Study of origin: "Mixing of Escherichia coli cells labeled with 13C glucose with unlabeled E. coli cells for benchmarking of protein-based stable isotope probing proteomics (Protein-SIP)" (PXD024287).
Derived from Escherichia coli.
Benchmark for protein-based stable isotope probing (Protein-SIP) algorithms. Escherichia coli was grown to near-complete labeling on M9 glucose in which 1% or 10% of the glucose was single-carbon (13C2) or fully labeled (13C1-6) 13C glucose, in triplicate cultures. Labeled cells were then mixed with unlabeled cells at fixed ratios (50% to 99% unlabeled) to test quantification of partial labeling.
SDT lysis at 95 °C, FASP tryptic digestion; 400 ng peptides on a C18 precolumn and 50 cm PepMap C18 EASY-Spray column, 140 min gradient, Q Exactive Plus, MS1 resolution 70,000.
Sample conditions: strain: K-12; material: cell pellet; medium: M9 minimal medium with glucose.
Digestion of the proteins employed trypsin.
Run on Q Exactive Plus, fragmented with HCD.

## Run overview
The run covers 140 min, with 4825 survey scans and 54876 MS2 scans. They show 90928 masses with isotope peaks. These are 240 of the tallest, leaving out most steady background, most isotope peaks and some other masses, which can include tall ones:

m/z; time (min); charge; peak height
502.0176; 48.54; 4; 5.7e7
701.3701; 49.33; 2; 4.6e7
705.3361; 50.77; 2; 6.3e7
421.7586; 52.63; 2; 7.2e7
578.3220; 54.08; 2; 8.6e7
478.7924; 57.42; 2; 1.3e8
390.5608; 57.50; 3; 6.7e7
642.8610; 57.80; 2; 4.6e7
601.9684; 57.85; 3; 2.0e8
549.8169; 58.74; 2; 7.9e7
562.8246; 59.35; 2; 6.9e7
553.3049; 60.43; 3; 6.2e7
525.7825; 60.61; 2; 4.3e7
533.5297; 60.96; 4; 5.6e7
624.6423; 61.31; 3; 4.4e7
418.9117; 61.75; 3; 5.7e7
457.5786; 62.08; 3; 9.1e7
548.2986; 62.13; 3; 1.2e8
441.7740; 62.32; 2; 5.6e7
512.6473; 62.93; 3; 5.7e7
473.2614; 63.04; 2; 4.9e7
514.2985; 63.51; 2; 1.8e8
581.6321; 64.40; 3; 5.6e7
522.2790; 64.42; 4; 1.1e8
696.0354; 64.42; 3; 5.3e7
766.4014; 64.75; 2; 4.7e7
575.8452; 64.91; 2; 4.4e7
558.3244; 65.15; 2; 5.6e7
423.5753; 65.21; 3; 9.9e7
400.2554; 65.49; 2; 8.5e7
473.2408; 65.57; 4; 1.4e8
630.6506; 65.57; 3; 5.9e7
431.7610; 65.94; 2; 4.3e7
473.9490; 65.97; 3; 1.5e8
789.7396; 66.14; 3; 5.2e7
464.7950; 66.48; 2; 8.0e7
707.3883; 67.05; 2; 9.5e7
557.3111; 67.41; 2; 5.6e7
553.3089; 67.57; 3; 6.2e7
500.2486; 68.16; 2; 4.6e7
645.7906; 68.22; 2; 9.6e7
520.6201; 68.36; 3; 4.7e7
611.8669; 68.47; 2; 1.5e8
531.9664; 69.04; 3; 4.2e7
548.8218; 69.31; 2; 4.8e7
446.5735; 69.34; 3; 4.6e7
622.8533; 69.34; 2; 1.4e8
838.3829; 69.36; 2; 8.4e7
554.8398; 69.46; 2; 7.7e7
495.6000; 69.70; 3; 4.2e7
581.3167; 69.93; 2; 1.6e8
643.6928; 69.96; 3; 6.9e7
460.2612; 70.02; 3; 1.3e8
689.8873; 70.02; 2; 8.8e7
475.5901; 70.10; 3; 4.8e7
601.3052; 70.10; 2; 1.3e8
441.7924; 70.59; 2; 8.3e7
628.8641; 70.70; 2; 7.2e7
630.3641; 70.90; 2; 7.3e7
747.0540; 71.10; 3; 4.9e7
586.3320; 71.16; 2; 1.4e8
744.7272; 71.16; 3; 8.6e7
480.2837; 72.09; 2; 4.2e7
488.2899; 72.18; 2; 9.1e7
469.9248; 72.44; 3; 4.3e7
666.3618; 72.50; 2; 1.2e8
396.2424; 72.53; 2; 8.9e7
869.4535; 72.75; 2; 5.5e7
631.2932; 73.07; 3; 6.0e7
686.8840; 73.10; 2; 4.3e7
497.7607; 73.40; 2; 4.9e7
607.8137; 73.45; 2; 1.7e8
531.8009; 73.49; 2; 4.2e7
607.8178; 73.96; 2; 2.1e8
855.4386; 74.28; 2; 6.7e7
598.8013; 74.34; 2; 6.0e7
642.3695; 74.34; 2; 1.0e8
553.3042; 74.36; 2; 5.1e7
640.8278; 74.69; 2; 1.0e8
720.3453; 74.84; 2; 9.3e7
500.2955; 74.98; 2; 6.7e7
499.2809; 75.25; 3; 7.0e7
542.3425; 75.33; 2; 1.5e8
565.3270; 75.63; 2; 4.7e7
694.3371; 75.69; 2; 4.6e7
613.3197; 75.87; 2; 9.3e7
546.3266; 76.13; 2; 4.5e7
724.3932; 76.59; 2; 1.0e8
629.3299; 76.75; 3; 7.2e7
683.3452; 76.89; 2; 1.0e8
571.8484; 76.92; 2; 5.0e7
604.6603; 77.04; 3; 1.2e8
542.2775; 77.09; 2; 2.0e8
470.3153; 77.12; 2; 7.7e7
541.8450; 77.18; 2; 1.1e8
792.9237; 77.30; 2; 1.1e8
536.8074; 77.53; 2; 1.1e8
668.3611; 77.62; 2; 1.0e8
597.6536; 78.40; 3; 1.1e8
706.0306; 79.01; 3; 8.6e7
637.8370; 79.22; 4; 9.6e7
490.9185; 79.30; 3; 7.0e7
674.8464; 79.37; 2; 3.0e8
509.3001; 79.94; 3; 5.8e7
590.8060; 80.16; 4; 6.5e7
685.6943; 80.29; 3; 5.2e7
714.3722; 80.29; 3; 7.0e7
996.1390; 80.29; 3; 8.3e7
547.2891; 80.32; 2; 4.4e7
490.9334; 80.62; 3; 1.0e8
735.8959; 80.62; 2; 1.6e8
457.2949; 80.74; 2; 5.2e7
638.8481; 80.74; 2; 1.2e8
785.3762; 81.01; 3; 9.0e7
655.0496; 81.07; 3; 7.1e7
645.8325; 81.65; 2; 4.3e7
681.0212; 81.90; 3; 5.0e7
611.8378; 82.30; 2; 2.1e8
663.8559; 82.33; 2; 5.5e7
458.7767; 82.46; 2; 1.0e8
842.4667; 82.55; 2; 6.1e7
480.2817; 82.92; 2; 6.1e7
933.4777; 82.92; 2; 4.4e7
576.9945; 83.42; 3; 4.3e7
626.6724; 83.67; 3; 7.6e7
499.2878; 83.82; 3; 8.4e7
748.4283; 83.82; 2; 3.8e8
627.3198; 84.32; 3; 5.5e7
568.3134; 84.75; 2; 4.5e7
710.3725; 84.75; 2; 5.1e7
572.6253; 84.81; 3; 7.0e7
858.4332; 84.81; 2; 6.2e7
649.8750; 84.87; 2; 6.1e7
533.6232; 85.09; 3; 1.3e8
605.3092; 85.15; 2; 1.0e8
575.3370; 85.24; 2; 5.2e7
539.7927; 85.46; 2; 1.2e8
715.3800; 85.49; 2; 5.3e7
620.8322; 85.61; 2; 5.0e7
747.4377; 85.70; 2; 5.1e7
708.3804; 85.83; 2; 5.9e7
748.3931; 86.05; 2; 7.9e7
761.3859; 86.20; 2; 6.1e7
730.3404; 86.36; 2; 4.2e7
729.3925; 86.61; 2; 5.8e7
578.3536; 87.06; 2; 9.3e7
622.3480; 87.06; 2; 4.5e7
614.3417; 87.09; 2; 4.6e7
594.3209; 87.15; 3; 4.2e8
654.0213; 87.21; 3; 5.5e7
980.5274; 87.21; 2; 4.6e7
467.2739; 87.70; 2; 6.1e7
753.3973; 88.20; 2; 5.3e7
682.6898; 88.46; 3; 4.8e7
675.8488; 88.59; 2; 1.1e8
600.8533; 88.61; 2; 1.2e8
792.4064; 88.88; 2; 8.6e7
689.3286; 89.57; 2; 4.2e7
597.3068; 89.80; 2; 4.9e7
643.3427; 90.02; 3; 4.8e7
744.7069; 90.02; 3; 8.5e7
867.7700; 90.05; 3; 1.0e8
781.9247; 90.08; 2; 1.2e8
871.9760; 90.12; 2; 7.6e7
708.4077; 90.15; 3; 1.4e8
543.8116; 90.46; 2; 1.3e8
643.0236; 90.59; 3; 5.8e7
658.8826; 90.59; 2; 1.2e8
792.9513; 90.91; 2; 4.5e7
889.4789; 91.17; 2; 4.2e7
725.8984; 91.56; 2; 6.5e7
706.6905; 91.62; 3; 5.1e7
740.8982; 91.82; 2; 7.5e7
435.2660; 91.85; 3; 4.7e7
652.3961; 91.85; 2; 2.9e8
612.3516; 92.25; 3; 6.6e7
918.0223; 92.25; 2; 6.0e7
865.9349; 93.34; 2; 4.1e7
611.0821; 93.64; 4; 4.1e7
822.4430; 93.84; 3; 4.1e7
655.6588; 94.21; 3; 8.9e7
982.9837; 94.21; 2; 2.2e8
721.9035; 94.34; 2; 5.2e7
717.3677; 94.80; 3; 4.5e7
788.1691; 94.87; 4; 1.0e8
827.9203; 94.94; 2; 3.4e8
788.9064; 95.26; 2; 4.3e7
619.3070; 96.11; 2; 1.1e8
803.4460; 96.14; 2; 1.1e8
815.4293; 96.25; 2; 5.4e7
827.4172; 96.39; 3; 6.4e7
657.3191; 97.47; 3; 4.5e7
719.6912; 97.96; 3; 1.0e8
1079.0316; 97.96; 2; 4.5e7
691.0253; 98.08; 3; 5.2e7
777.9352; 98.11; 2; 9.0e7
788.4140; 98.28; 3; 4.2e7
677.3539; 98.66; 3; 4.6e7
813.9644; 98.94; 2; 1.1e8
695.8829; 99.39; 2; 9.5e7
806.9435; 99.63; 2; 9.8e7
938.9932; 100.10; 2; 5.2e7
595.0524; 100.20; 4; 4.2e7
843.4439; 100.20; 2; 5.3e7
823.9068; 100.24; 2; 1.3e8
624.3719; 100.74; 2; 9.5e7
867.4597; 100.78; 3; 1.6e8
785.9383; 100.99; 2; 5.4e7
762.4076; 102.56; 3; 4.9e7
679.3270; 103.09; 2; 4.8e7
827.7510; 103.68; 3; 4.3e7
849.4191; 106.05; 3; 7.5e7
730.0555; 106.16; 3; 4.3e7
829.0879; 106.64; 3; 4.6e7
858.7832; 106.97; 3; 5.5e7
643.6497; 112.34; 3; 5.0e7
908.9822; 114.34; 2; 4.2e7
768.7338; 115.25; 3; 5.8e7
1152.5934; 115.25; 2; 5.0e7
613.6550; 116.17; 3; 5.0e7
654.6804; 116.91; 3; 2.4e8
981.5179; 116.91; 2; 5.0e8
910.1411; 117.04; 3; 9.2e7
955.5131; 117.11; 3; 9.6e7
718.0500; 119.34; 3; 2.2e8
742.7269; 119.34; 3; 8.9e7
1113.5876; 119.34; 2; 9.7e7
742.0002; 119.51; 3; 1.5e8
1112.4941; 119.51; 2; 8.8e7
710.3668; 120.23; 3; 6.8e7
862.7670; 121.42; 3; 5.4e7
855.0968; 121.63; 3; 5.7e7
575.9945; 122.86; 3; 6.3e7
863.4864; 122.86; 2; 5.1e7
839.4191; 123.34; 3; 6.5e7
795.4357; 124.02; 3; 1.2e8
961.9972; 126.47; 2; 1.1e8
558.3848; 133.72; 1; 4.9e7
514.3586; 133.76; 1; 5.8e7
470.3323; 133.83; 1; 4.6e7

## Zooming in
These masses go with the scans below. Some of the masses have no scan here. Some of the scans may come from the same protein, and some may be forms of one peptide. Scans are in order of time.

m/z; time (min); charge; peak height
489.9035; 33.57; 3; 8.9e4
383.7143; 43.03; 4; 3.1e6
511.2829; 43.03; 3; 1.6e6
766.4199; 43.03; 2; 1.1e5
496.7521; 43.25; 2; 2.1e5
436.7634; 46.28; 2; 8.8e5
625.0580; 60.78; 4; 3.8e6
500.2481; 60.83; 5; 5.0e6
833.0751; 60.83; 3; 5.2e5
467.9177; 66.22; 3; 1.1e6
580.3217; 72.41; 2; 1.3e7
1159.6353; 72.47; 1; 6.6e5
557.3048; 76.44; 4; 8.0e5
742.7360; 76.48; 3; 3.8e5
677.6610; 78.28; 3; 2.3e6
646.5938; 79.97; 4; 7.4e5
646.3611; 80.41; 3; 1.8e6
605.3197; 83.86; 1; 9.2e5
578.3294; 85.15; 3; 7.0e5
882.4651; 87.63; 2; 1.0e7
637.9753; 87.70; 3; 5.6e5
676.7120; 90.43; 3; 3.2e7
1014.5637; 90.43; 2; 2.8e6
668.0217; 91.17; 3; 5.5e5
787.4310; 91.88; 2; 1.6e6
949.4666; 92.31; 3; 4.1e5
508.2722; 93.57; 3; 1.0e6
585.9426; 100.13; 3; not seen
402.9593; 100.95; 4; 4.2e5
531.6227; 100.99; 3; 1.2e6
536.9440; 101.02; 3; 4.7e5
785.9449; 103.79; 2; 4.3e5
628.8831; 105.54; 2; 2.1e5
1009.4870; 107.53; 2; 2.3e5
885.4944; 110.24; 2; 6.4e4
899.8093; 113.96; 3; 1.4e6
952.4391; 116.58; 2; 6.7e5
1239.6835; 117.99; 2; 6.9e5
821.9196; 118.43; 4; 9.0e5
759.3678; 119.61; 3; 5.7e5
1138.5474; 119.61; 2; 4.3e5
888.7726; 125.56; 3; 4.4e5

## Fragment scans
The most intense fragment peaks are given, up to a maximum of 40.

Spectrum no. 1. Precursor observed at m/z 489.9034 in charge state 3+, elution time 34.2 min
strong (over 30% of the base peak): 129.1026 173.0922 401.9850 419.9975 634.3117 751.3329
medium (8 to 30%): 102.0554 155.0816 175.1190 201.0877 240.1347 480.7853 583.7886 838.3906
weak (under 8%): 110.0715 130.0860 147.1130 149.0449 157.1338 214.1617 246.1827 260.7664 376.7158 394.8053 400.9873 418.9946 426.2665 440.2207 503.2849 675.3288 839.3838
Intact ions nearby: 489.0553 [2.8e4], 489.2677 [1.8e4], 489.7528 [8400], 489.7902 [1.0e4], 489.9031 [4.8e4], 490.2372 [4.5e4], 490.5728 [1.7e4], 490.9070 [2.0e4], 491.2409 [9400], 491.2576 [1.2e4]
Top candidate: AETAEKYGDEQVK
Probability correct: 99%
Source protein: 2,3-bisphosphoglycerate-dependent phosphoglycerate mutase (gpmA, P62709)
Ions assigned:
102.06  E immonium
129.10  y1-H2O+
130.09  y1-NH3+
147.11  y1+
173.09  a2+
201.09  b2+
246.18  y2+
503.28  y4+
583.79  y10++
634.31  y11++
675.33  y6+
838.39  y7+

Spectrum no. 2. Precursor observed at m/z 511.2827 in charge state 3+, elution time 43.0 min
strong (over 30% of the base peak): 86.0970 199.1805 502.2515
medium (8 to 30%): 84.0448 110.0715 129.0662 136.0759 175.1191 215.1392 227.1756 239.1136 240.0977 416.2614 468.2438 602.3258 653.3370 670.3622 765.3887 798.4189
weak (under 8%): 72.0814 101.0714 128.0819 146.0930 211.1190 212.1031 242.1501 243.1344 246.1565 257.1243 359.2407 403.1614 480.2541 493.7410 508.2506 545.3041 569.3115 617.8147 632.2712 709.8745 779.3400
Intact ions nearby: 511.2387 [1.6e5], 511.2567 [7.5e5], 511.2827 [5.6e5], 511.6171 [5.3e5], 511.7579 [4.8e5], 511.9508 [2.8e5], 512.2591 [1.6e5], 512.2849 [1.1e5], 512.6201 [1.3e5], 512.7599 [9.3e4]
Top candidate: IIAGLEHQTSGHIR
Probability correct: 99%
Source protein: Sulfate/thiosulfate import ATP-binding protein CysA (cysA, Q8XBJ8)
Ions assigned:
84.04  E-H2O immonium
86.10  L/I immonium
101.07  Q immonium
110.07  H immonium
129.07  int AG
175.12  y1+
199.18  a2+
215.14  int LE-CO
227.18  b2+
242.15  int IAG
243.13  int LE
468.24  y8++
508.25  int LEHQ
569.31  y5+
617.81  y11++
653.34  y12++
670.36  y6+
709.87  y13++
798.42  y7+
Further peaks fit a co-eluting peptide: QQYGEGLAR, charge 2, m/z 511.26; its peaks: y2+ 246.16, b2+ 257.12, y3+ 359.24, y4+ 416.26, y5+ 545.30, y6+ 602.33, y7+ 765.39

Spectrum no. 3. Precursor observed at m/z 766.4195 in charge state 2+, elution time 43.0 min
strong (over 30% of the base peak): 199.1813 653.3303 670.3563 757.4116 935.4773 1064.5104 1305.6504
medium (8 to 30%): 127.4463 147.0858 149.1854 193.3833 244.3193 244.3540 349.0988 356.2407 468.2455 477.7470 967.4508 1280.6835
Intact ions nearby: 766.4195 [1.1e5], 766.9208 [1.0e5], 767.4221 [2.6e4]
The same neutral mass as scan 2, in a different charge state and at about the same time. Shared peaks include scan 2's y6+, y8++ and y12++.
Top candidate: IIAGLEHQTSGHIR
Probability correct: 90%
Source protein: Sulfate/thiosulfate import ATP-binding protein CysA (cysA, Q8XBJ8)
Ions assigned:
199.18  a2+
468.25  y8++
653.33  y12++
670.36  y6+
757.41  precursor-H2O++
935.48  y8+
1064.51  y9+
1305.65  y12+

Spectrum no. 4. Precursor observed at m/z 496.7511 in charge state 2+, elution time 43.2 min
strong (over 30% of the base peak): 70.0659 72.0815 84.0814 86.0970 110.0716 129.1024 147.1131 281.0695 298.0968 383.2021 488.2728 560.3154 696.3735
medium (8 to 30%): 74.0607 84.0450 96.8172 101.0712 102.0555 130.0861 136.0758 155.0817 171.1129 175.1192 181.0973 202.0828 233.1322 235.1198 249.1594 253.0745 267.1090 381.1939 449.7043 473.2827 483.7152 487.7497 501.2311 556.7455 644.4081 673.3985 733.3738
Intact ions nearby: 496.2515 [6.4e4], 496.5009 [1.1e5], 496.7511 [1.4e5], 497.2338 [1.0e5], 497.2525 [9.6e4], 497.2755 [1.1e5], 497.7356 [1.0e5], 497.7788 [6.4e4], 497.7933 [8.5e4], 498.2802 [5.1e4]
Top candidate: unassigned

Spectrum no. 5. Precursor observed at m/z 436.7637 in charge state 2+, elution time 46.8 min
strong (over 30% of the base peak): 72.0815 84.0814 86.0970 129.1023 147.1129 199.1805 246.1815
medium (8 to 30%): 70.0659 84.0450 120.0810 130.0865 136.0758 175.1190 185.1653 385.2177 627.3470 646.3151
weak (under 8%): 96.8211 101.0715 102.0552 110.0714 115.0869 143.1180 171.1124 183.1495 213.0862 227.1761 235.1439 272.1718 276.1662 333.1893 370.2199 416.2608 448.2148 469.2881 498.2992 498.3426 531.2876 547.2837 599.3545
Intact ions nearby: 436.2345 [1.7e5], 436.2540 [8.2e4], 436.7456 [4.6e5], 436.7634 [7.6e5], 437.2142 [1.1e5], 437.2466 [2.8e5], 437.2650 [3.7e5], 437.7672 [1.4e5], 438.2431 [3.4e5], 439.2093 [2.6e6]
Top candidate: unknown

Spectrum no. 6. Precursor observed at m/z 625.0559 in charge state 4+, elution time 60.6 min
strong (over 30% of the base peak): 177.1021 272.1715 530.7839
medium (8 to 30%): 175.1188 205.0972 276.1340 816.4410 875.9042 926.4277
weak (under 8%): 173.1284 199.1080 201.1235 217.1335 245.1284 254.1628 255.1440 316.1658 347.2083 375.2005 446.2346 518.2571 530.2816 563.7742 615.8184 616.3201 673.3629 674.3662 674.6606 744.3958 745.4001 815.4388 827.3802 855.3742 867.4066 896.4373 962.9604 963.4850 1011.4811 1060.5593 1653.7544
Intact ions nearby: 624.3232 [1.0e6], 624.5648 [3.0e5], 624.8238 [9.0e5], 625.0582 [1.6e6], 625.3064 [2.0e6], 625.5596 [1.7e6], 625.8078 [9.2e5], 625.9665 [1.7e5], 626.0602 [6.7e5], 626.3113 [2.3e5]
Top candidate: GFAVTPPELTKDDERYPGHDPR
Probability correct: 90%
Source protein: 2,3-bisphosphoglycerate-dependent phosphoglycerate mutase (gpmA, P62709)
Ions assigned:
173.13  int VT-CO
175.12  y1+
177.10  a2+
199.11  int TP
201.12  int VT
205.10  b2+
254.16  y2-H2O+
255.14  y2-NH3+
272.17  y2+
276.13  b3+
347.21  a4+
375.20  b4+
563.77  y9++
674.66  y17+++
962.96  y16++
1011.48  y17++
Further peaks fit a co-eluting peptide: STPFAAQVAAER, charge 2, m/z 624.32; its peaks: y4+ 446.23, y6+ 673.36, y7+ 744.40, y8+ 815.44

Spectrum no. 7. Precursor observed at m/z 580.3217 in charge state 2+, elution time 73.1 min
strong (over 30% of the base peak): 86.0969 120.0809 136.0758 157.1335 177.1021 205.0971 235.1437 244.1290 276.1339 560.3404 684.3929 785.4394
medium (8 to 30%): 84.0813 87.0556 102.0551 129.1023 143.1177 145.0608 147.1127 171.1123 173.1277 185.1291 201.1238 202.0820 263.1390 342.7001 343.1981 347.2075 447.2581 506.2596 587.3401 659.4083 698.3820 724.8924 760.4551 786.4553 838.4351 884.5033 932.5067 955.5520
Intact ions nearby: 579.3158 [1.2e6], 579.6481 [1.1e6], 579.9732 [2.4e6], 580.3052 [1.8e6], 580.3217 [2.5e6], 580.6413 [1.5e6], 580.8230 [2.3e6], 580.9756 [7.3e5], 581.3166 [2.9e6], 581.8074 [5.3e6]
Relative to scan 6, the neutral mass is about 1337.57 Da lighter. Recurring here: scan 6's b2+ and b3+. Moved by the same mass, divided by the ion's charge: that scan's y17++ to 342.70 (y6++ here).
Top candidate: GFAVTPPELTK
Probability correct: 99%
Source protein: 2,3-bisphosphoglycerate-dependent phosphoglycerate mutase (gpmA, P62709)
Ions assigned:
84.08  K-NH3 immonium
86.10  L/I immonium
102.06  E immonium
120.08  F immonium
129.10  y1-H2O+
143.12  int AV-CO
147.11  y1+
171.11  int AV
173.13  int VT-CO
177.10  a2+
201.12  int VT
205.10  b2+
276.13  b3+
342.70  y6++
587.34  y5+
684.39  y6+
785.44  y7+
884.50  y8+
955.55  y9+
Further peaks fit a co-eluting peptide: VYSGVVNSGDTVLNSVK, charge 3, m/z 579.97; its peaks: b2+ 263.14, y4+ 447.26, b5+ 506.26, y5+ 560.34, y6+ 659.41, y7+ 760.46, y9+ 932.51

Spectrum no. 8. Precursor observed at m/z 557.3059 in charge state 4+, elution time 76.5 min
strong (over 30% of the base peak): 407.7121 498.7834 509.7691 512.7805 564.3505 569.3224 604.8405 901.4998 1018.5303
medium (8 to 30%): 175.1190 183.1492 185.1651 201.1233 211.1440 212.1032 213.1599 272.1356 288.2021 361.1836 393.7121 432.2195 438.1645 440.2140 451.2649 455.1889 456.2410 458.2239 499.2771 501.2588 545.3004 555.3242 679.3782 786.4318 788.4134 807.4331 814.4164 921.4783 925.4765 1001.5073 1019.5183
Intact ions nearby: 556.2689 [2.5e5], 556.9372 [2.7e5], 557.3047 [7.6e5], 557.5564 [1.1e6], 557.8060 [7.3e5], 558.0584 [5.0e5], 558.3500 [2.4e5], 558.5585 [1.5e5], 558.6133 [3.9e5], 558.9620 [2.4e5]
Top candidate: RRDDTAVPLLAPNQDIYLR
Probability correct: 99%
Source protein: Protein HemX (hemX, P09127)
Ions assigned:
175.12  y1+
183.15  int PL-CO
211.14  int PL
212.10  int PN
272.14  b4++
288.20  y2+
407.71  b7++
451.26  y3+
455.19  int PNQD
456.24  b8++
501.26  y8-NH3++
509.77  y8++
512.78  b9++
564.35  y4+
569.32  b10++
604.84  b11++
679.38  y5+
807.43  y6+
814.42  b7+
921.48  y7+
1001.51  y8-NH3+
1018.53  y8+

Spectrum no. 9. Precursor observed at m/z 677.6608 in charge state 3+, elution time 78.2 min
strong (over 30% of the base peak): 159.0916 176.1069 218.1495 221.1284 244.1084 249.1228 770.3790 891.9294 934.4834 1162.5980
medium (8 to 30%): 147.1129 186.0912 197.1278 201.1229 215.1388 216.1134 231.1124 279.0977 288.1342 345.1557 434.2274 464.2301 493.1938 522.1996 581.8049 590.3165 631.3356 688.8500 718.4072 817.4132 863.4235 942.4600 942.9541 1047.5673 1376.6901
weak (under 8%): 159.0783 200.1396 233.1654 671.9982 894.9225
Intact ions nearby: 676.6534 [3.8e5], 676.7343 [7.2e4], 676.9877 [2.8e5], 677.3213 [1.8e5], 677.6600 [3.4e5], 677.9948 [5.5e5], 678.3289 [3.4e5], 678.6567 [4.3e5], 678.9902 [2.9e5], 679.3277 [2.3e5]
Top candidate: FTGWYDVDLSEKGVSEAK
Probability correct: 99%
Source protein: 2,3-bisphosphoglycerate-dependent phosphoglycerate mutase (gpmA, P62709)
Ions assigned:
147.11  y1+
159.08  int TG
159.09  W immonium
200.14  y2-H2O+
201.12  y2-NH3+
216.11  int GW-CO
218.15  y2+
221.13  a2+
231.11  b2-H2O+
244.11  int GW
249.12  b2+
279.10  int YD
288.13  b3-H2O+
345.16  int TGW
434.23  y4+
493.19  int YDVD
522.20  int GWYD
581.80  y11++
590.32  y6+
631.34  y12++
688.85  y13++
718.41  y7+
770.38  y14++
863.42  y15++
891.93  y16++
934.48  y9+
942.46  y17++
942.95  y17++ isotope
1047.57  y10+
1162.60  y11+
1376.69  y13+

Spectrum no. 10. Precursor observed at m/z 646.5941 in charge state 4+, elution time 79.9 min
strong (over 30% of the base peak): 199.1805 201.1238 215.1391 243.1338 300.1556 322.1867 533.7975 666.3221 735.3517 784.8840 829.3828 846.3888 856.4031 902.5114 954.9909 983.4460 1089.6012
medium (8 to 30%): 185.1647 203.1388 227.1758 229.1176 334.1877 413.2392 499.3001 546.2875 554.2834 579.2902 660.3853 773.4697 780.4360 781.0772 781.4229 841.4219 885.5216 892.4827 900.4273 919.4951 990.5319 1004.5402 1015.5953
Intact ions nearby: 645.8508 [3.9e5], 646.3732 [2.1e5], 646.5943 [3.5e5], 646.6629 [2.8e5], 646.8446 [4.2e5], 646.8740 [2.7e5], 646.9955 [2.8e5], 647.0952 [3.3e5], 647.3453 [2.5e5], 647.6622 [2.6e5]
Top candidate: LEPVHVAGVLVSNATLHNADEIER
Probability correct: 90%
Source protein: DNA ligase (ligA, Q8XBL5)
Ions assigned:
215.14  a2+
243.13  b2+
334.19  int PVH
499.30  b10-H2O++
546.29  y4+
735.35  y13++
781.08  y22+++
784.88  y14++
841.42  y15++
846.39  y7+
902.51  b9+
954.99  y18++
983.45  y8+
1004.54  y19++
1015.60  b10+

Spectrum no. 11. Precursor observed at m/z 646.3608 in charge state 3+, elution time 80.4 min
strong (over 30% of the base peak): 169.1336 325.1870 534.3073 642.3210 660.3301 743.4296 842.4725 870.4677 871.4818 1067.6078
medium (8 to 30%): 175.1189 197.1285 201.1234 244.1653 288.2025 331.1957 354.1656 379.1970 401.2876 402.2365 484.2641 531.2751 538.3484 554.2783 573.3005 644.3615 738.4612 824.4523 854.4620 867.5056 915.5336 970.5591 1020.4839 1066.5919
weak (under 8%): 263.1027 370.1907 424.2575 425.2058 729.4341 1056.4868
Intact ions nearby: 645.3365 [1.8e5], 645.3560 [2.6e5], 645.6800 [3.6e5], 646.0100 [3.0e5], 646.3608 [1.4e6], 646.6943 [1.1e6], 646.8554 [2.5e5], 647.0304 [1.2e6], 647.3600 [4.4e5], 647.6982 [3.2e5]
Top candidate: RTSLDSPLPVQVLEASPK
Probability correct: 99%
Source protein: Sulfate/thiosulfate import ATP-binding protein CysA (cysA, Q8XBJ8)
Ions assigned:
169.13  int PV-CO
197.13  int PV
201.12  int SL
244.17  y2+
325.19  int PVQ
331.20  y3+
370.19  b7-H2O++
379.20  b7++
402.24  y4+
424.26  int PVQV
484.26  b9++
531.28  y5+
534.31  y10++
573.30  b5+
642.32  b6-H2O+
644.36  y6+
660.33  b6+
743.43  y7+
842.47  a8+
854.46  y8-NH3+
870.47  b8+
871.48  y8+
970.56  y9+
1066.59  b10+
1067.61  y10+

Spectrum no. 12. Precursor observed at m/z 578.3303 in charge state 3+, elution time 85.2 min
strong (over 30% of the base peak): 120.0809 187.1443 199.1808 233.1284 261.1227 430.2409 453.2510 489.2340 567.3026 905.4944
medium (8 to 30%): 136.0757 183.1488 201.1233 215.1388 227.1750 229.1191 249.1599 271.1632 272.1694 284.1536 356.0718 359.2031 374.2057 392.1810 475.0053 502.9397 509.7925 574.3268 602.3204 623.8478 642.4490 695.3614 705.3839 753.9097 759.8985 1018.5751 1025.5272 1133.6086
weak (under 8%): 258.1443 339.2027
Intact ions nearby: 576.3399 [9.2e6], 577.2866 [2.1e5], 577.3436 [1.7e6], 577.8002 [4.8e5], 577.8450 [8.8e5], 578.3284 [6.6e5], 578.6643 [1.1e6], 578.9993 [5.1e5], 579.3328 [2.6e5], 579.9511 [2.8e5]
Top candidate: ILPYLDIPLQHASPR
Probability correct: 99%
Source protein: Ribosomal protein uS12 methylthiotransferase RimO (rimO, P0AEI5)
Ions assigned:
136.08  Y immonium
199.18  a2+
201.12  int LD-CO
227.18  b2+
229.12  int LD
233.13  int PY-CO
261.12  int PY
272.17  y2+
284.15  y5++
339.20  int PLQ
359.20  y3+
374.21  int LPY
392.18  int YLD
430.24  y4+
453.25  y8++
489.23  int PYLD
502.94  y13+++
509.79  y9++
567.30  y5+
602.32  int PYLDI
623.85  y11++
695.36  y6+
705.38  y12++
753.91  y13++
905.49  y8+
1018.58  y9+
1133.61  y10+

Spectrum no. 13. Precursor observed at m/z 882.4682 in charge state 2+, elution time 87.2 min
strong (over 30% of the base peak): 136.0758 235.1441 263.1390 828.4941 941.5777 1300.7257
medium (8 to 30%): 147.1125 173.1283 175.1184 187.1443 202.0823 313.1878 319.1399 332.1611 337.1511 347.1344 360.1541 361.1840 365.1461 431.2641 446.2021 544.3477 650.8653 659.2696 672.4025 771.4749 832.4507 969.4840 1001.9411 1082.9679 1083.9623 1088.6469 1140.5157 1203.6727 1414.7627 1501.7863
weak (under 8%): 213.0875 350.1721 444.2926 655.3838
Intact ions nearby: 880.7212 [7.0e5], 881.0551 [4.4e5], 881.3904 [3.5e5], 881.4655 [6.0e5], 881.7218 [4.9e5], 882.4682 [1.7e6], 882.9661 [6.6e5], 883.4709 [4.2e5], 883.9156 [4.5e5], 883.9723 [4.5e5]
Top candidate: VYSNPDFIGVQLGGAVK
Probability correct: 99%
Source protein: Glycerol-3-phosphate dehydrogenase [NAD(P)+] (gpsA, P0A6S9)
Ions assigned:
136.08  Y immonium
147.11  y1+
202.08  int SN
213.09  int PD
235.14  a2+
263.14  b2+
332.16  b3-H2O+
347.13  int YSN-H2O
350.17  b3+
360.15  int PDF
365.15  int YSN
431.26  y5+
446.20  b4-H2O+
544.35  y6+
650.87  y13++
655.38  y7-NH3+
659.27  b6-NH3+
672.40  y7+
771.47  y8+
828.49  y9+
941.58  y10+
1088.65  y11+
1203.67  y12+
1300.73  y13+
1414.76  y14+
1501.79  y15+

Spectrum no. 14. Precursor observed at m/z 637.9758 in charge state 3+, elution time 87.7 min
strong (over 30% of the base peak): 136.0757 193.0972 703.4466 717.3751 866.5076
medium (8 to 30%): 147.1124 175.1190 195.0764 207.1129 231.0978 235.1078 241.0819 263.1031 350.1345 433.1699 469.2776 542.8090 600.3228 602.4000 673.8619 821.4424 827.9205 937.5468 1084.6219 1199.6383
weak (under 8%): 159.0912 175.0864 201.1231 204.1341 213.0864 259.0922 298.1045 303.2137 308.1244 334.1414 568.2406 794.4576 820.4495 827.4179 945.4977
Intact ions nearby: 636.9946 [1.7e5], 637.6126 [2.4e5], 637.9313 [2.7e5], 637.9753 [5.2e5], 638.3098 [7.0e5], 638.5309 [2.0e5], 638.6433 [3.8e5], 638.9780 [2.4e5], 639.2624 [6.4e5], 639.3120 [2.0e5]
Top candidate: EEGYSFDFAYTSVLKR
Probability correct: 99%
Source protein: 2,3-bisphosphoglycerate-dependent phosphoglycerate mutase (gpmA, P62709)
Ions assigned:
136.08  Y immonium
175.12  y1+
207.11  int SF-CO
231.10  a2+
235.11  int SF
241.08  b2-H2O+
259.09  b2+
263.10  int FD
298.10  b3-H2O+
303.21  y2+
308.12  int GYS
334.14  int DFA
350.13  int EGY
469.28  y8++
542.81  y9++
600.32  y10++
602.40  y5+
673.86  y11++
703.45  y6+
717.38  y12++
827.42  y14++
827.92  y14++ isotope
866.51  y7+
937.55  y8+
1084.62  y9+
1199.64  y10+

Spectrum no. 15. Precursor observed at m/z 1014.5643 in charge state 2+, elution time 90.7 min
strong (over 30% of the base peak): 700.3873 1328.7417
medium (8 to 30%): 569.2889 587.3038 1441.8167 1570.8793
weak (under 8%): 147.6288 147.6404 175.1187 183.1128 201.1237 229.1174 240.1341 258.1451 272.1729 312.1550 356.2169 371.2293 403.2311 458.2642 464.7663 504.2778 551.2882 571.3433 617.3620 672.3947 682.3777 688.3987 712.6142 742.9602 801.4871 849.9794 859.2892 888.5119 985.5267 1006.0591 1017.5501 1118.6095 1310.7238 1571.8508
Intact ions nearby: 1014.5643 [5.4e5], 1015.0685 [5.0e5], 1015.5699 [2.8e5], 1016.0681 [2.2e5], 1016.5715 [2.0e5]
Top candidate: LSEKELPLTESLALTIDR
Probability correct: 99%
Source protein: 2,3-bisphosphoglycerate-dependent phosphoglycerate mutase (gpmA, P62709)
Ions assigned:
175.12  y1+
183.11  b2-H2O+
201.12  b2+
229.12  int ID
240.13  int EK-H2O
258.15  int EK
312.16  b3-H2O+
371.23  int KEL
403.23  y3+
458.26  b4+
504.28  y4+
551.29  y10-NH3++
569.29  b5-H2O+
587.30  b5+
617.36  y5+
672.39  a6+
682.38  b6-H2O+
688.40  y6+
700.39  b6+
801.49  y7+
849.98  y15++
888.51  y8+
1006.06  precursor-NH3++
1017.55  y9+
1118.61  y10+
1310.72  y12-H2O+
1328.74  y12+
1441.82  y13+
1570.88  y14+

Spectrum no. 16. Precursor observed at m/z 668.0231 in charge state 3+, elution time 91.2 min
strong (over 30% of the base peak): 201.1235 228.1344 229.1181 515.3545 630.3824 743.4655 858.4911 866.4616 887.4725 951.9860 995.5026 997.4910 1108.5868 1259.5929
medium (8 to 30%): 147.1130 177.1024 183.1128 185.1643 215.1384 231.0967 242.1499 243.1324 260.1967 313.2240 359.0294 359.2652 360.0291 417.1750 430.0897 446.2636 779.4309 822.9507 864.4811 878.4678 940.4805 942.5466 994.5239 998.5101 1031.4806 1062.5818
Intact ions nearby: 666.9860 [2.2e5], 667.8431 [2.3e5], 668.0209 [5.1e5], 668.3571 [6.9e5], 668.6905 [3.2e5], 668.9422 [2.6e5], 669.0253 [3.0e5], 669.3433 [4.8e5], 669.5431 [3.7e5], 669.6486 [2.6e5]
Top candidate: VEEDRPTLGFDIDGVVIK
Probability correct: 99%
Source protein: DNA ligase (ligA, Q8XBL5)
Ions assigned:
147.11  y1+
201.12  a2+
215.14  int TL
229.12  b2+
260.20  y2+
359.27  y3+
515.35  y5+
630.38  y6+
743.47  y7+
822.95  y15++
858.49  y8+
878.47  y16-H2O++
887.47  y16++
940.48  b8+
951.99  y17++
997.49  b9+
1062.58  y10+
1259.59  b11+

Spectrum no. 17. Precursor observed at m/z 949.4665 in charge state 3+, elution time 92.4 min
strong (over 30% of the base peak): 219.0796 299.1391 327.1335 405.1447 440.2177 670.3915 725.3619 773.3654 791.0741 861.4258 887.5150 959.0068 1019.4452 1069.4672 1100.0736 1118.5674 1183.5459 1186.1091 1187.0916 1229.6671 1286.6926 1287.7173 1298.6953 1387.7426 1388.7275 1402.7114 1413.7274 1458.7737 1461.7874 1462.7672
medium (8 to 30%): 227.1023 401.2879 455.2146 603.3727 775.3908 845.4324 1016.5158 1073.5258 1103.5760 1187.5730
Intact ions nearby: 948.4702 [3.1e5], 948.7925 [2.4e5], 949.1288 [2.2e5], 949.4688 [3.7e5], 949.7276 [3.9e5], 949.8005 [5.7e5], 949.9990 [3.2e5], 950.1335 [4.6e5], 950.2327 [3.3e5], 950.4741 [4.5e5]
Top candidate: SMADAPEIDGAVYLN(deam)GETNVKPGDILR
Probability correct: 90%
Source protein: Ribosomal protein uS12 methylthiotransferase RimO (rimO, P0AEI5)
Ions assigned:
219.08  b2+
401.29  y3+
405.14  b4+
455.21  int PEID
670.39  y6+
845.43  y15++
959.01  y18++
1016.52  y19++
1186.11  y22++
1298.70  y12+
1413.73  y13+

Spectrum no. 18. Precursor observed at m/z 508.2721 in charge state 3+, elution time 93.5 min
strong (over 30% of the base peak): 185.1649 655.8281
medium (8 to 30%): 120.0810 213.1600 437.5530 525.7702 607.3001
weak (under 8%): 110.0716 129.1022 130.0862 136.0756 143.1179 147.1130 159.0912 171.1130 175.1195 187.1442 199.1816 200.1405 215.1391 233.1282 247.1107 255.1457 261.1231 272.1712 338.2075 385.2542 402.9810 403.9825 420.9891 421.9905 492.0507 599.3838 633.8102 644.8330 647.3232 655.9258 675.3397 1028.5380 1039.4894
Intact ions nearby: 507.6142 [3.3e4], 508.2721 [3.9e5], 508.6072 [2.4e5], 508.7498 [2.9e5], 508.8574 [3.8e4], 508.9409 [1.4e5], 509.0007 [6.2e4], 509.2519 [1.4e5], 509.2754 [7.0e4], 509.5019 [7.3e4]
Top candidate: VIPYWNETILPR, carrying a sodium ion in place of a proton (+21.982 Da) at an undetermined site
Probability correct: 90%
Source protein: 2,3-bisphosphoglycerate-dependent phosphoglycerate mutase (gpmA, P62709)
Ions assigned:
136.08  Y immonium
159.09  W immonium
175.12  y1+
185.16  a2+
187.14  int TI-CO
213.16  b2+
215.14  int TI
233.13  int PY-CO
255.15  y2-NH3+
261.12  int PY
272.17  y2+
385.25  y3+
437.55  y10+++
525.77  y8++
599.38  y5+
607.30  y9++
647.32  y10-NH3++
655.83  y10++

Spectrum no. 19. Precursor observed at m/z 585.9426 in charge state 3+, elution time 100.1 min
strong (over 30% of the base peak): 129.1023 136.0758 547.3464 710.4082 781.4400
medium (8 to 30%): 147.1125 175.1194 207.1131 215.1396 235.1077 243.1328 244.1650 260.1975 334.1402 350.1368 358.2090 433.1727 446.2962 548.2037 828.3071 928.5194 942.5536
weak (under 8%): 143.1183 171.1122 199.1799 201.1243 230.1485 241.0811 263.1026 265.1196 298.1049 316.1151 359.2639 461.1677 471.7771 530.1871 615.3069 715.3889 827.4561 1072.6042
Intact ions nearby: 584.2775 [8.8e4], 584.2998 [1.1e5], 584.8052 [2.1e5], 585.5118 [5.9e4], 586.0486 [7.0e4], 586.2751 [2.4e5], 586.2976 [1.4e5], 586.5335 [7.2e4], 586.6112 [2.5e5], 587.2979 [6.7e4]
Relative to scan 14, the neutral mass is about 156.10 Da lighter. Shifted by that mass: scan 14's y2+ to 147.11 (y1+ here), y5+ to 446.30 (y4+ here), y6+ to 547.35 (y5+ here), y7+ to 710.41 (y6+ here), y8+ to 781.44 (y7+ here).
Top candidate: EEGYSFDFAYTSVLK
Probability correct: 99%
Source protein: 2,3-bisphosphoglycerate-dependent phosphoglycerate mutase (gpmA, P62709)
Ions assigned:
129.10  y1-H2O+
136.08  Y immonium
147.11  y1+
207.11  int SF-CO
215.14  y4-NH3++
235.11  int SF
241.08  b2-H2O+
260.20  y2+
263.10  int FD
265.12  int YT
298.10  b3-H2O+
316.12  b3+
334.14  int DFA
350.14  int EGY
359.26  y3+
446.30  y4+
461.17  b4-H2O+
547.35  y5+
548.20  b5-H2O+
710.41  y6+
781.44  y7+
828.31  b7+
928.52  y8+

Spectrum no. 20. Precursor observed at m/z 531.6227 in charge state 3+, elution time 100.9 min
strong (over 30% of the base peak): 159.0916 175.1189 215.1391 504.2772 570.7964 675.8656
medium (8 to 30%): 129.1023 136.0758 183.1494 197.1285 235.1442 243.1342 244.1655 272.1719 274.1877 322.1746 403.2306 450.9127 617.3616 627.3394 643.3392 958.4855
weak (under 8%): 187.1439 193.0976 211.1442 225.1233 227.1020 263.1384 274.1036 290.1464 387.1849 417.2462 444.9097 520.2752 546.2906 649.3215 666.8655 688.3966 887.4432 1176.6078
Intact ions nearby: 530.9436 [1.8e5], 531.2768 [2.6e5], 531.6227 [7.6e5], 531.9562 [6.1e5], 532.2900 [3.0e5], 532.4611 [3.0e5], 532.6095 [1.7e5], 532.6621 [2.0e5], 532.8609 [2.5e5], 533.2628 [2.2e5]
Compared with scan 15, this peptide measures about 435.27 Da lighter. The peaks in common include that scan's y1+, y3+, y4+, y5+ and y6+.
Top candidate: ELPLTESLALTIDR with a sodium ion in place of a proton (+21.982 Da) (unlocalised)
Probability correct: 90%
Source protein: 2,3-bisphosphoglycerate-dependent phosphoglycerate mutase (gpmA, P62709)
Ions assigned:
175.12  y1+
183.15  int LP-CO
211.14  int LP
215.14  a2+
225.12  b2-H2O+
243.13  b2+
290.15  y2+
322.17  b3-H2O+
403.23  y3+
450.91  y12+++
504.28  y4+
520.28  y9++
570.80  y10++
617.36  y5+
627.34  y11++
666.87  y12-H2O++
675.87  y12++
688.40  y6+
887.44  b8-H2O+
958.49  b9-H2O+

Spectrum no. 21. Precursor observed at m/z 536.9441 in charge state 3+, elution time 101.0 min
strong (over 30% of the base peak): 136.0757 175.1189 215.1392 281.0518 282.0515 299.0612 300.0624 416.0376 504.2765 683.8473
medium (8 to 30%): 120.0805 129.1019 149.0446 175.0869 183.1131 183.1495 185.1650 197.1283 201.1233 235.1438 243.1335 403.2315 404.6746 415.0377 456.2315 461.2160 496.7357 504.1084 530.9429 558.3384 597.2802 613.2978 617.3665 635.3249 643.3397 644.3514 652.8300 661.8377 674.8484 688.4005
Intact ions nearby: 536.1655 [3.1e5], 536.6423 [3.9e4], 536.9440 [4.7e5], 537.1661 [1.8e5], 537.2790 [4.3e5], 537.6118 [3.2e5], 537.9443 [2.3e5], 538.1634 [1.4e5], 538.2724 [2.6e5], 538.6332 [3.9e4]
Against scan 20, this peptide measures about 15.96 Da heavier. The peaks in common include that scan's b2+, y1+, y3+, y4+, y5+ and y6+. Shifted by that mass, divided by the ion's charge: that scan's y11++ to 635.32, y12++ to 683.85, y12+++ to 456.23.
Top candidate: ELPLTESLALTIDR + a calcium ion in place of two protons (+37.947 Da) (site open)
Probability correct: 90%
Source protein: 2,3-bisphosphoglycerate-dependent phosphoglycerate mutase (gpmA, P62709)
Ions assigned:
175.12  y1+
215.14  a2+
243.13  b2+
403.23  y3+
456.23  y12+++
504.28  y4+
530.94  precursor-H2O+++
617.37  y5+
635.32  y11++
674.85  y12-H2O++
683.85  y12++
688.40  y6+

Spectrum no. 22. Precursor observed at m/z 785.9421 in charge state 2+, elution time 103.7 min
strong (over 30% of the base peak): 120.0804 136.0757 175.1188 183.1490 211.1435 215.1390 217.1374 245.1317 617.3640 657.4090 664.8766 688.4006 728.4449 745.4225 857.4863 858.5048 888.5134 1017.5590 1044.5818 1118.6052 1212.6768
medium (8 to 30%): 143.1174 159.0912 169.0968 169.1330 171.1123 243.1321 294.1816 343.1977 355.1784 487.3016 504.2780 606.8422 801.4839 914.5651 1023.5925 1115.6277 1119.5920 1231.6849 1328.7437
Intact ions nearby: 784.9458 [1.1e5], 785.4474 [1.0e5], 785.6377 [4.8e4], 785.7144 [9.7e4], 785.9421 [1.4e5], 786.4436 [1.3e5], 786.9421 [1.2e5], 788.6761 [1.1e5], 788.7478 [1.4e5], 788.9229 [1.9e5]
Relative to scan 20, the neutral mass is about 21.98 Da lighter. The peaks in common include scan 20's b2+, y1+, y4+, y5+ and y6+. Moved by the same mass, divided by the ion's charge: scan 20's y12++ to 664.88.
Top candidate: ELPLTESLALTIDR
Probability correct: 90%
Source protein: 2,3-bisphosphoglycerate-dependent phosphoglycerate mutase (gpmA, P62709)
Ions assigned:
175.12  y1+
215.14  a2+
243.13  b2+
504.28  y4+
617.36  y5+
664.88  y12++
688.40  y6+
801.48  y7+
888.51  y8+
1017.56  y9+
1118.61  y10+
1231.68  y11+
1328.74  y12+

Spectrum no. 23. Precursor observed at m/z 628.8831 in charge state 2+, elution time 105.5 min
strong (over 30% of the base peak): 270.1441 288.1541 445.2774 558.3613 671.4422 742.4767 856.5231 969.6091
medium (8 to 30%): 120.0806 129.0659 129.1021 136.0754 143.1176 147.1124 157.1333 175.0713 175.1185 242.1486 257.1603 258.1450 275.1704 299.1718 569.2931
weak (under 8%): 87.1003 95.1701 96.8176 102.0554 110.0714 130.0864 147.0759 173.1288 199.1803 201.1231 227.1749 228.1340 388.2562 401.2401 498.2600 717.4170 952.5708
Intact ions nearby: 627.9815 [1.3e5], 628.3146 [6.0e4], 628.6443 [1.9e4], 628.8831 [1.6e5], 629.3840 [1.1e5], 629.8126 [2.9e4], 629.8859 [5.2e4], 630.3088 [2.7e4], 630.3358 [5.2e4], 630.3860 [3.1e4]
Top candidate: SSLLNALLGLQK
Probability correct: 99%
Source protein: Small ribosomal subunit biogenesis GTPase RsgA (rsgA, P39286)
Ions assigned:
129.10  y1-H2O+
130.09  y1-NH3+
147.08  a2+
147.11  y1+
173.13  int SL-CO
175.07  b2+
199.18  int LL-CO
201.12  int SL
227.17  int LL
228.13  int LN
242.15  int LQ
257.16  y2-H2O+
258.15  y2-NH3+
270.14  b3-H2O+
275.17  y2+
288.15  b3+
299.17  int LNA
388.26  y3+
401.24  b4+
445.28  y4+
498.26  b5-NH3+
558.36  y5+
569.29  b6-NH3+
671.44  y6+
742.48  y7+
856.52  y8+
952.57  y9-NH3+
969.61  y9+

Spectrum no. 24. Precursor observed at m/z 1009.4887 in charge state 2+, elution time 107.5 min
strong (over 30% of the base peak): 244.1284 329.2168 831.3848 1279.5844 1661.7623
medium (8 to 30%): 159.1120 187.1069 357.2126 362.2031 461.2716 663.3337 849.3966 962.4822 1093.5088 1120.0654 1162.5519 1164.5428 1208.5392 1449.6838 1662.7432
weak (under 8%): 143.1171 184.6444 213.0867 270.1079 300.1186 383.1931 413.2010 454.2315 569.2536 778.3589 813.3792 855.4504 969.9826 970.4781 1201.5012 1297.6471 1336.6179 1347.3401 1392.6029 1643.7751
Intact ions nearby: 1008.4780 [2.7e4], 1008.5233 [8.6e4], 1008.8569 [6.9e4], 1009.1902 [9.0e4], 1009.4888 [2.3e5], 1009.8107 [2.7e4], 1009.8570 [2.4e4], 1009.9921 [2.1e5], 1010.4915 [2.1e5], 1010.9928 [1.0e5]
Top candidate: SVGLPDGLADMLADSDVGASK
Probability correct: 99%
Source protein: Quinone oxidoreductase 2 (qorB, P39315)
Ions assigned:
159.11  a2+
187.11  b2+
213.09  int PD
244.13  b3+
270.11  int PDG
329.22  a4+
357.21  b4+
362.20  y4+
383.19  int GLPD
454.23  int PDGLA
461.27  y5+
569.25  int PDGLAD
663.33  y7+
778.36  y8+
831.38  y17++
849.40  y9+
962.48  y10+
1093.51  y11+
1208.54  y12+
1279.58  y13+
1449.68  y15+
1643.78  y17-H2O+
1661.76  y17+

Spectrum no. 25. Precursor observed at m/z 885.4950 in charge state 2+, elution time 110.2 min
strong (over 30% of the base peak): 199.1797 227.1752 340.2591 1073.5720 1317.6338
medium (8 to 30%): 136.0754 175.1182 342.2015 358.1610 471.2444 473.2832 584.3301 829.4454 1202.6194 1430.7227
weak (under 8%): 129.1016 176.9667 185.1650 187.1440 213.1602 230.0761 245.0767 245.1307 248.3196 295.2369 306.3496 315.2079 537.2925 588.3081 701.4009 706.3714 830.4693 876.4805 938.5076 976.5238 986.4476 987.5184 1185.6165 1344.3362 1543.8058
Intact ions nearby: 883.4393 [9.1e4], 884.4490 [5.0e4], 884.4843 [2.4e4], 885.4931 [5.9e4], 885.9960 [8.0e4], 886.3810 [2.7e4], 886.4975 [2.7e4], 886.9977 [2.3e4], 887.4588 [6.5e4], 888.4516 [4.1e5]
Top candidate: ILLLDEPFGALDAQVR
Probability correct: 99%
Source protein: Sulfate/thiosulfate import ATP-binding protein CysA (cysA, Q8XBJ8)
Ions assigned:
175.12  y1+
199.18  a2+
227.18  b2+
245.08  int DE
340.26  b3+
342.20  int LLD
358.16  int LDE
471.24  int LLDE
473.28  y4+
537.29  y10++
588.31  y5+
701.40  y6+
829.45  y8+
876.48  precursor-H2O++
976.52  y9+
1073.57  y10+
1202.62  y11+
1317.63  y12+
1430.72  y13+
1543.81  y14+

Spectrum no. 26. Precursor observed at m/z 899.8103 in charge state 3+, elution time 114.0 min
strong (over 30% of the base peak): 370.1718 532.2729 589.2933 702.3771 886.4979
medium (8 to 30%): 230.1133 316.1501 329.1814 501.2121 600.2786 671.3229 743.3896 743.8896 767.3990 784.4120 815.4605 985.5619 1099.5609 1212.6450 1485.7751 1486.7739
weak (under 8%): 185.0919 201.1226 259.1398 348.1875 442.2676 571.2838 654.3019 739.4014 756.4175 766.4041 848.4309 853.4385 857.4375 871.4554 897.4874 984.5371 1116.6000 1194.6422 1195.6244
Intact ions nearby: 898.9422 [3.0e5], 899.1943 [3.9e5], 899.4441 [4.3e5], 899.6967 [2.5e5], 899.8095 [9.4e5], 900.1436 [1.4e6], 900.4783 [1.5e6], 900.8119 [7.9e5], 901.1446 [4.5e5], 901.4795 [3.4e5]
Top candidate: TQVLNDISLDIPSGQMVALLGPSGSGK
Probability correct: 99%
Source protein: Sulfate/thiosulfate import ATP-binding protein CysA (cysA, Q8XBJ8)
Ions assigned:
185.09  int PS
201.12  int IS
230.11  b2+
316.15  int DIS
329.18  b3+
348.19  y4+
370.17  int PSGQ
442.27  b4+
501.21  int PSGQM
532.27  y6+
571.28  y7-H2O+
589.29  y7+
600.28  int PSGQMV
654.30  b6-NH3+
702.38  y8+
743.39  y16++
743.89  y16++ isotope
766.40  b7-H2O+
767.40  b7-NH3+
784.41  b7+
815.46  y9+
848.43  y18-H2O++
853.44  b8-H2O+
857.44  y18++
871.46  b8+
886.50  y10+
984.54  b9+
985.56  y11+
1099.56  b10+
1116.60  y12+
1194.64  b11-H2O+
1195.62  b11-NH3+
1212.65  b11+
1485.78  y16+
1486.77  y16+ isotope

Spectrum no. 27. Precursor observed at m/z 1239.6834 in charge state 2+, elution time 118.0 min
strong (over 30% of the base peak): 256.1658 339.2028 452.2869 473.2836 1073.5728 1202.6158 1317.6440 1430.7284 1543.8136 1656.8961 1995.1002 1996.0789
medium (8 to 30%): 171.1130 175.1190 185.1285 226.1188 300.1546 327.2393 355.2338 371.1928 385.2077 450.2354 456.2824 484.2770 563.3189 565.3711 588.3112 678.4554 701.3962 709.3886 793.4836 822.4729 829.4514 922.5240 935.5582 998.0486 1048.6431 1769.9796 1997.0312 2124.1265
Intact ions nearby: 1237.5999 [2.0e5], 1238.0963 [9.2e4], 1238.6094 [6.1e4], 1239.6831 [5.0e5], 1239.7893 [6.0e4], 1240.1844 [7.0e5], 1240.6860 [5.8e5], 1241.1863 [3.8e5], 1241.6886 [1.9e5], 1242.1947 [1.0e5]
Compared with scan 25, the neutral mass is about 708.38 Da heavier. Recurring here: that scan's y5+, y6+, y8+, y10+, y11+, y12+, y13+ and y14+. Moved by the same mass: scan 25's b2+ to 935.56 (b9+ here), b3+ to 1048.64 (b10+ here).
Top candidate: ALAVEPQILLLDEPFGALDAQVR
Probability correct: 99%
Source protein: Sulfate/thiosulfate import ATP-binding protein CysA (cysA, Q8XBJ8)
Ions assigned:
171.11  int AV
175.12  y1+
185.13  b2+
226.12  int PQ
256.17  b3+
300.15  int AVE
327.24  a4+
339.20  int PQI
355.23  b4+
371.19  int ALDA
452.29  int PQIL
456.28  a5+
473.28  y4+
484.28  b5+
563.32  b6-H2O+
565.37  int PQILL
588.31  y5+
678.46  int PQILLL
701.40  y6+
709.39  b7+
822.47  b8+
829.45  y8+
935.56  b9+
998.05  y18++
1048.64  b10+
1073.57  y10+
1202.62  y11+
1317.64  y12+
1430.73  y13+
1543.81  y14+
1656.90  y15+
1769.98  y16+
1995.10  y18+
2124.13  y19+

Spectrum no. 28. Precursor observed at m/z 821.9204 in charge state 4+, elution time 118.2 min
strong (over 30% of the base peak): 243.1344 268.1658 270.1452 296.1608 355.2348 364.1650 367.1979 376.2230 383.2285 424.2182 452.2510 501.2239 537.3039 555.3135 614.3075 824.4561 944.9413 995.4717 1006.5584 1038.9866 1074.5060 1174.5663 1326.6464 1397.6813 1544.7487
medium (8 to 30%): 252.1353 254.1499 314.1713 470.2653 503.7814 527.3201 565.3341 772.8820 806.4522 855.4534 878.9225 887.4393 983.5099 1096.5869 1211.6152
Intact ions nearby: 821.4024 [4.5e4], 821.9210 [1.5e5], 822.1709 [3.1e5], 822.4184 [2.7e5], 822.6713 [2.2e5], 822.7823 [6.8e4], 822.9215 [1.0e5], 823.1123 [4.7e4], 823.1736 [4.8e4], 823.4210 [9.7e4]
Top candidate: ELAAGLPTAISLASTDQTFADDLQQLLHC(cam)GK
Probability correct: 99%
Source protein: Glycerol-3-phosphate dehydrogenase [NAD(P)+] (gpsA, P0A6S9)
Ions assigned:
243.13  b2+
252.14  int PTA-H2O
268.17  int GLP
270.15  int PTA
296.16  b3-H2O+
314.17  b3+
355.23  int QLL
364.17  y3+
367.20  b4-H2O+
383.23  int LPTA
424.22  b5-H2O+
501.22  y4+
527.32  a6+
537.30  b6-H2O+
555.31  b6+
614.31  y5+
772.88  y13++
824.46  b9+
855.45  y7+
878.92  y15-NH3++
887.44  y15++
944.94  y16++
983.51  y8+
995.47  y17++
1006.56  b11-H2O+
1038.99  y18++
1074.51  y19++
1096.59  y9+
1174.57  y21++
1211.62  y10+
1326.65  y11+
1397.68  y12+
1544.75  y13+

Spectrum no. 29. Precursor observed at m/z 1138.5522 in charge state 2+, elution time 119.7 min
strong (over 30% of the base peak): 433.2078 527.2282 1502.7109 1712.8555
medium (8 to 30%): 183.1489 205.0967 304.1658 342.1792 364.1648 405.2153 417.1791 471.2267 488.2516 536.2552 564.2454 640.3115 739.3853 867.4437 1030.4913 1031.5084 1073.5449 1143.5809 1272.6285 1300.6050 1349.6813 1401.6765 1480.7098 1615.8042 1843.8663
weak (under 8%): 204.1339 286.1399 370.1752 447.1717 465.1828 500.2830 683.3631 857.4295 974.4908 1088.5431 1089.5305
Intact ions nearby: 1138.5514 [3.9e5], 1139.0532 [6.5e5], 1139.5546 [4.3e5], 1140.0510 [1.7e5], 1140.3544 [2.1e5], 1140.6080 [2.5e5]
Top candidate: FGVEMPITEEIYQVLYC(cam)GK
Probability correct: 99%
Source protein: Glycerol-3-phosphate dehydrogenase [NAD(P)+] (gpsA, P0A6S9)
Ions assigned:
204.13  y2+
205.10  b2+
286.14  int GVE
304.17  b3+
364.16  y3+
405.22  a4+
417.18  int GVEM
433.21  b4+
471.23  int EMPI
527.23  y4+
536.26  a5+
564.25  b5+
640.31  y5+
683.36  int PITEEI
739.39  y6+
857.43  b8-H2O+
867.44  y7+
1143.58  y9+
1272.63  y10+
1401.68  y11+
1502.71  y12+
1615.80  y13+
1712.86  y14+

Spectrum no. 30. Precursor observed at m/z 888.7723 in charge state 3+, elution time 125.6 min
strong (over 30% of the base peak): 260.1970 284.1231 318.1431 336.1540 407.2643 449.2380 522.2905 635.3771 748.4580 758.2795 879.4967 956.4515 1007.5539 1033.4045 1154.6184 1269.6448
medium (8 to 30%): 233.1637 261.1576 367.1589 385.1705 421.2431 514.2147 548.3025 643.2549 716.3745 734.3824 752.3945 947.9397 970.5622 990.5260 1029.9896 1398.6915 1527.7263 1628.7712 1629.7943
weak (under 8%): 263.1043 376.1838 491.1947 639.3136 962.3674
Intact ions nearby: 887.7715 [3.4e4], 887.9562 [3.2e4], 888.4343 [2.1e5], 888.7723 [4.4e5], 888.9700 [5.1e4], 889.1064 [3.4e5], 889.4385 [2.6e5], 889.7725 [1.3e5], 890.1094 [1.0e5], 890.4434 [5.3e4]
Top candidate: STFIVGFPGETEEDFQMLLDFLK at M+1
Probability correct: 99%
Source protein: Ribosomal protein uS12 methylthiotransferase RimO (rimO, P0AEI5)
Ions assigned:
233.16  int FI-CO
260.20  y2+
261.16  int FI
284.12  int PGE
318.14  b3-H2O+
336.15  b3+
376.18  int LDF
385.17  int PGET
407.26  y3+
421.24  a4+
449.24  b4+
514.21  int PGETE
522.29  y4+
548.30  b5+
635.38  y5+
643.25  int PGETEE
734.38  b7-H2O+
748.46  y6+
752.39  b7+
879.50  y7+
947.94  y16-NH3++
956.45  y16++
990.53  y8-NH3+
1007.55  y8+
1029.99  y17++
1154.62  y9+
1269.64  y10+
1398.69  y11+
1527.73  y12+
1628.77  y13+

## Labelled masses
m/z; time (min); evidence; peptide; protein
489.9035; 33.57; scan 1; AETAEKYGDEQVK; gpmA
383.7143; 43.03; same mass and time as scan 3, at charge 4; IIAGLEHQTSGHIR; cysA
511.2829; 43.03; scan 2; IIAGLEHQTSGHIR; cysA
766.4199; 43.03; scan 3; IIAGLEHQTSGHIR; cysA
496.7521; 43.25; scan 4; unknown; -
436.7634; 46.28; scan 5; unknown; -
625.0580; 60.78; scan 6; GFAVTPPELTKDDERYPGHDPR; gpmA
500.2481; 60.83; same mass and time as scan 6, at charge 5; GFAVTPPELTKDDERYPGHDPR; gpmA
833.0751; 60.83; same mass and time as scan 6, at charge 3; GFAVTPPELTKDDERYPGHDPR; gpmA
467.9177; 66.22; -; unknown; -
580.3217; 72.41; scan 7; GFAVTPPELTK; gpmA
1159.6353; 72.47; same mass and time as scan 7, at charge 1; GFAVTPPELTK; gpmA
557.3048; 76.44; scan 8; RRDDTAVPLLAPNQDIYLR; hemX
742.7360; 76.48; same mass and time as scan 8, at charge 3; RRDDTAVPLLAPNQDIYLR; hemX
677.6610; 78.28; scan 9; FTGWYDVDLSEKGVSEAK; gpmA
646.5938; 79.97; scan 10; LEPVHVAGVLVSNATLHNADEIER; ligA
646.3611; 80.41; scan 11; RTSLDSPLPVQVLEASPK; cysA
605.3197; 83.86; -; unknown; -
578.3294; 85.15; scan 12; ILPYLDIPLQHASPR; rimO
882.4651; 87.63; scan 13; VYSNPDFIGVQLGGAVK; gpsA
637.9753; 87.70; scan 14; EEGYSFDFAYTSVLKR; gpmA
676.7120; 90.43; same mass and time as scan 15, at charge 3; LSEKELPLTESLALTIDR; gpmA
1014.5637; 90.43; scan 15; LSEKELPLTESLALTIDR; gpmA
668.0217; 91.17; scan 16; VEEDRPTLGFDIDGVVIK; ligA
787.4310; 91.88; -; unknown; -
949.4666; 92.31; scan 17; SMADAPEIDGAVYLN(deam)GETNVKPGDILR; rimO
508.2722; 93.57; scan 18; VIPYWNETILPR + a sodium ion in place of a proton (+21.982 Da) (site open); gpmA
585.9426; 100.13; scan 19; EEGYSFDFAYTSVLK; gpmA
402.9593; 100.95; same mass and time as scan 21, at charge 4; ELPLTESLALTIDR with a calcium ion in place of two protons (+37.947 Da); the site is not settled; gpmA
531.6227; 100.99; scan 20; ELPLTESLALTIDR with a sodium ion in place of a proton (+21.982 Da) (unlocalised); gpmA
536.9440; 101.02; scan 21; ELPLTESLALTIDR with a calcium ion in place of two protons (+37.947 Da); the site is not settled; gpmA
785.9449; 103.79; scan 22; ELPLTESLALTIDR; gpmA
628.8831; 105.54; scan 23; SSLLNALLGLQK; rsgA
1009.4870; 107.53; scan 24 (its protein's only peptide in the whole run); SVGLPDGLADMLADSDVGASK; qorB (rests on one peptide)
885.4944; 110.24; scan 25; ILLLDEPFGALDAQVR; cysA
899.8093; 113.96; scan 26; TQVLNDISLDIPSGQMVALLGPSGSGK; cysA
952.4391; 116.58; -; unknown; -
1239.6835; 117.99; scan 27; ALAVEPQILLLDEPFGALDAQVR; cysA
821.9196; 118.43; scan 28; ELAAGLPTAISLASTDQTFADDLQQLLHC(cam)GK; gpsA
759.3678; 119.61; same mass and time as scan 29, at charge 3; FGVEMPITEEIYQVLYC(cam)GK; gpsA
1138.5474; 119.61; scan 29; FGVEMPITEEIYQVLYC(cam)GK; gpsA
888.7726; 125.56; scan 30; STFIVGFPGETEEDFQMLLDFLK at M+1; rimO

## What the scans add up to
- Scans 1, 6, 7, 9, 14, 15, 18, 19, 20, 21 and 22: 9 peptides of 2,3-bisphosphoglycerate-dependent phosphoglycerate mutase (gpmA, P62709). These scans cover residues 22-39, 47-62, 101-113, 118-139 and 143-172 of its 250 residues.
- Scans 2, 3, 11, 25, 26 and 27: 5 peptides of Sulfate/thiosulfate import ATP-binding protein CysA (cysA, Q8XBJ8). These scans cover residues 15-41, 47-60, 150-172 and 285-302 of its 365 residues.
- Scans 10 and 16: 2 peptides of DNA ligase (ligA, Q8XBL5). These scans cover residues 273-290 and 343-366 of its 671 residues.
- Scans 12, 17 and 30: 3 peptides of Ribosomal protein uS12 methylthiotransferase RimO (rimO, P0AEI5). These scans cover residues 256-270, 302-324 and 399-425 of its 441 residues.
- Scans 13, 28 and 29: 3 peptides of Glycerol-3-phosphate dehydrogenase [NAD(P)+] (gpsA, P0A6S9). These scans cover residues 145-175, 179-195 and 300-318 of its 339 residues.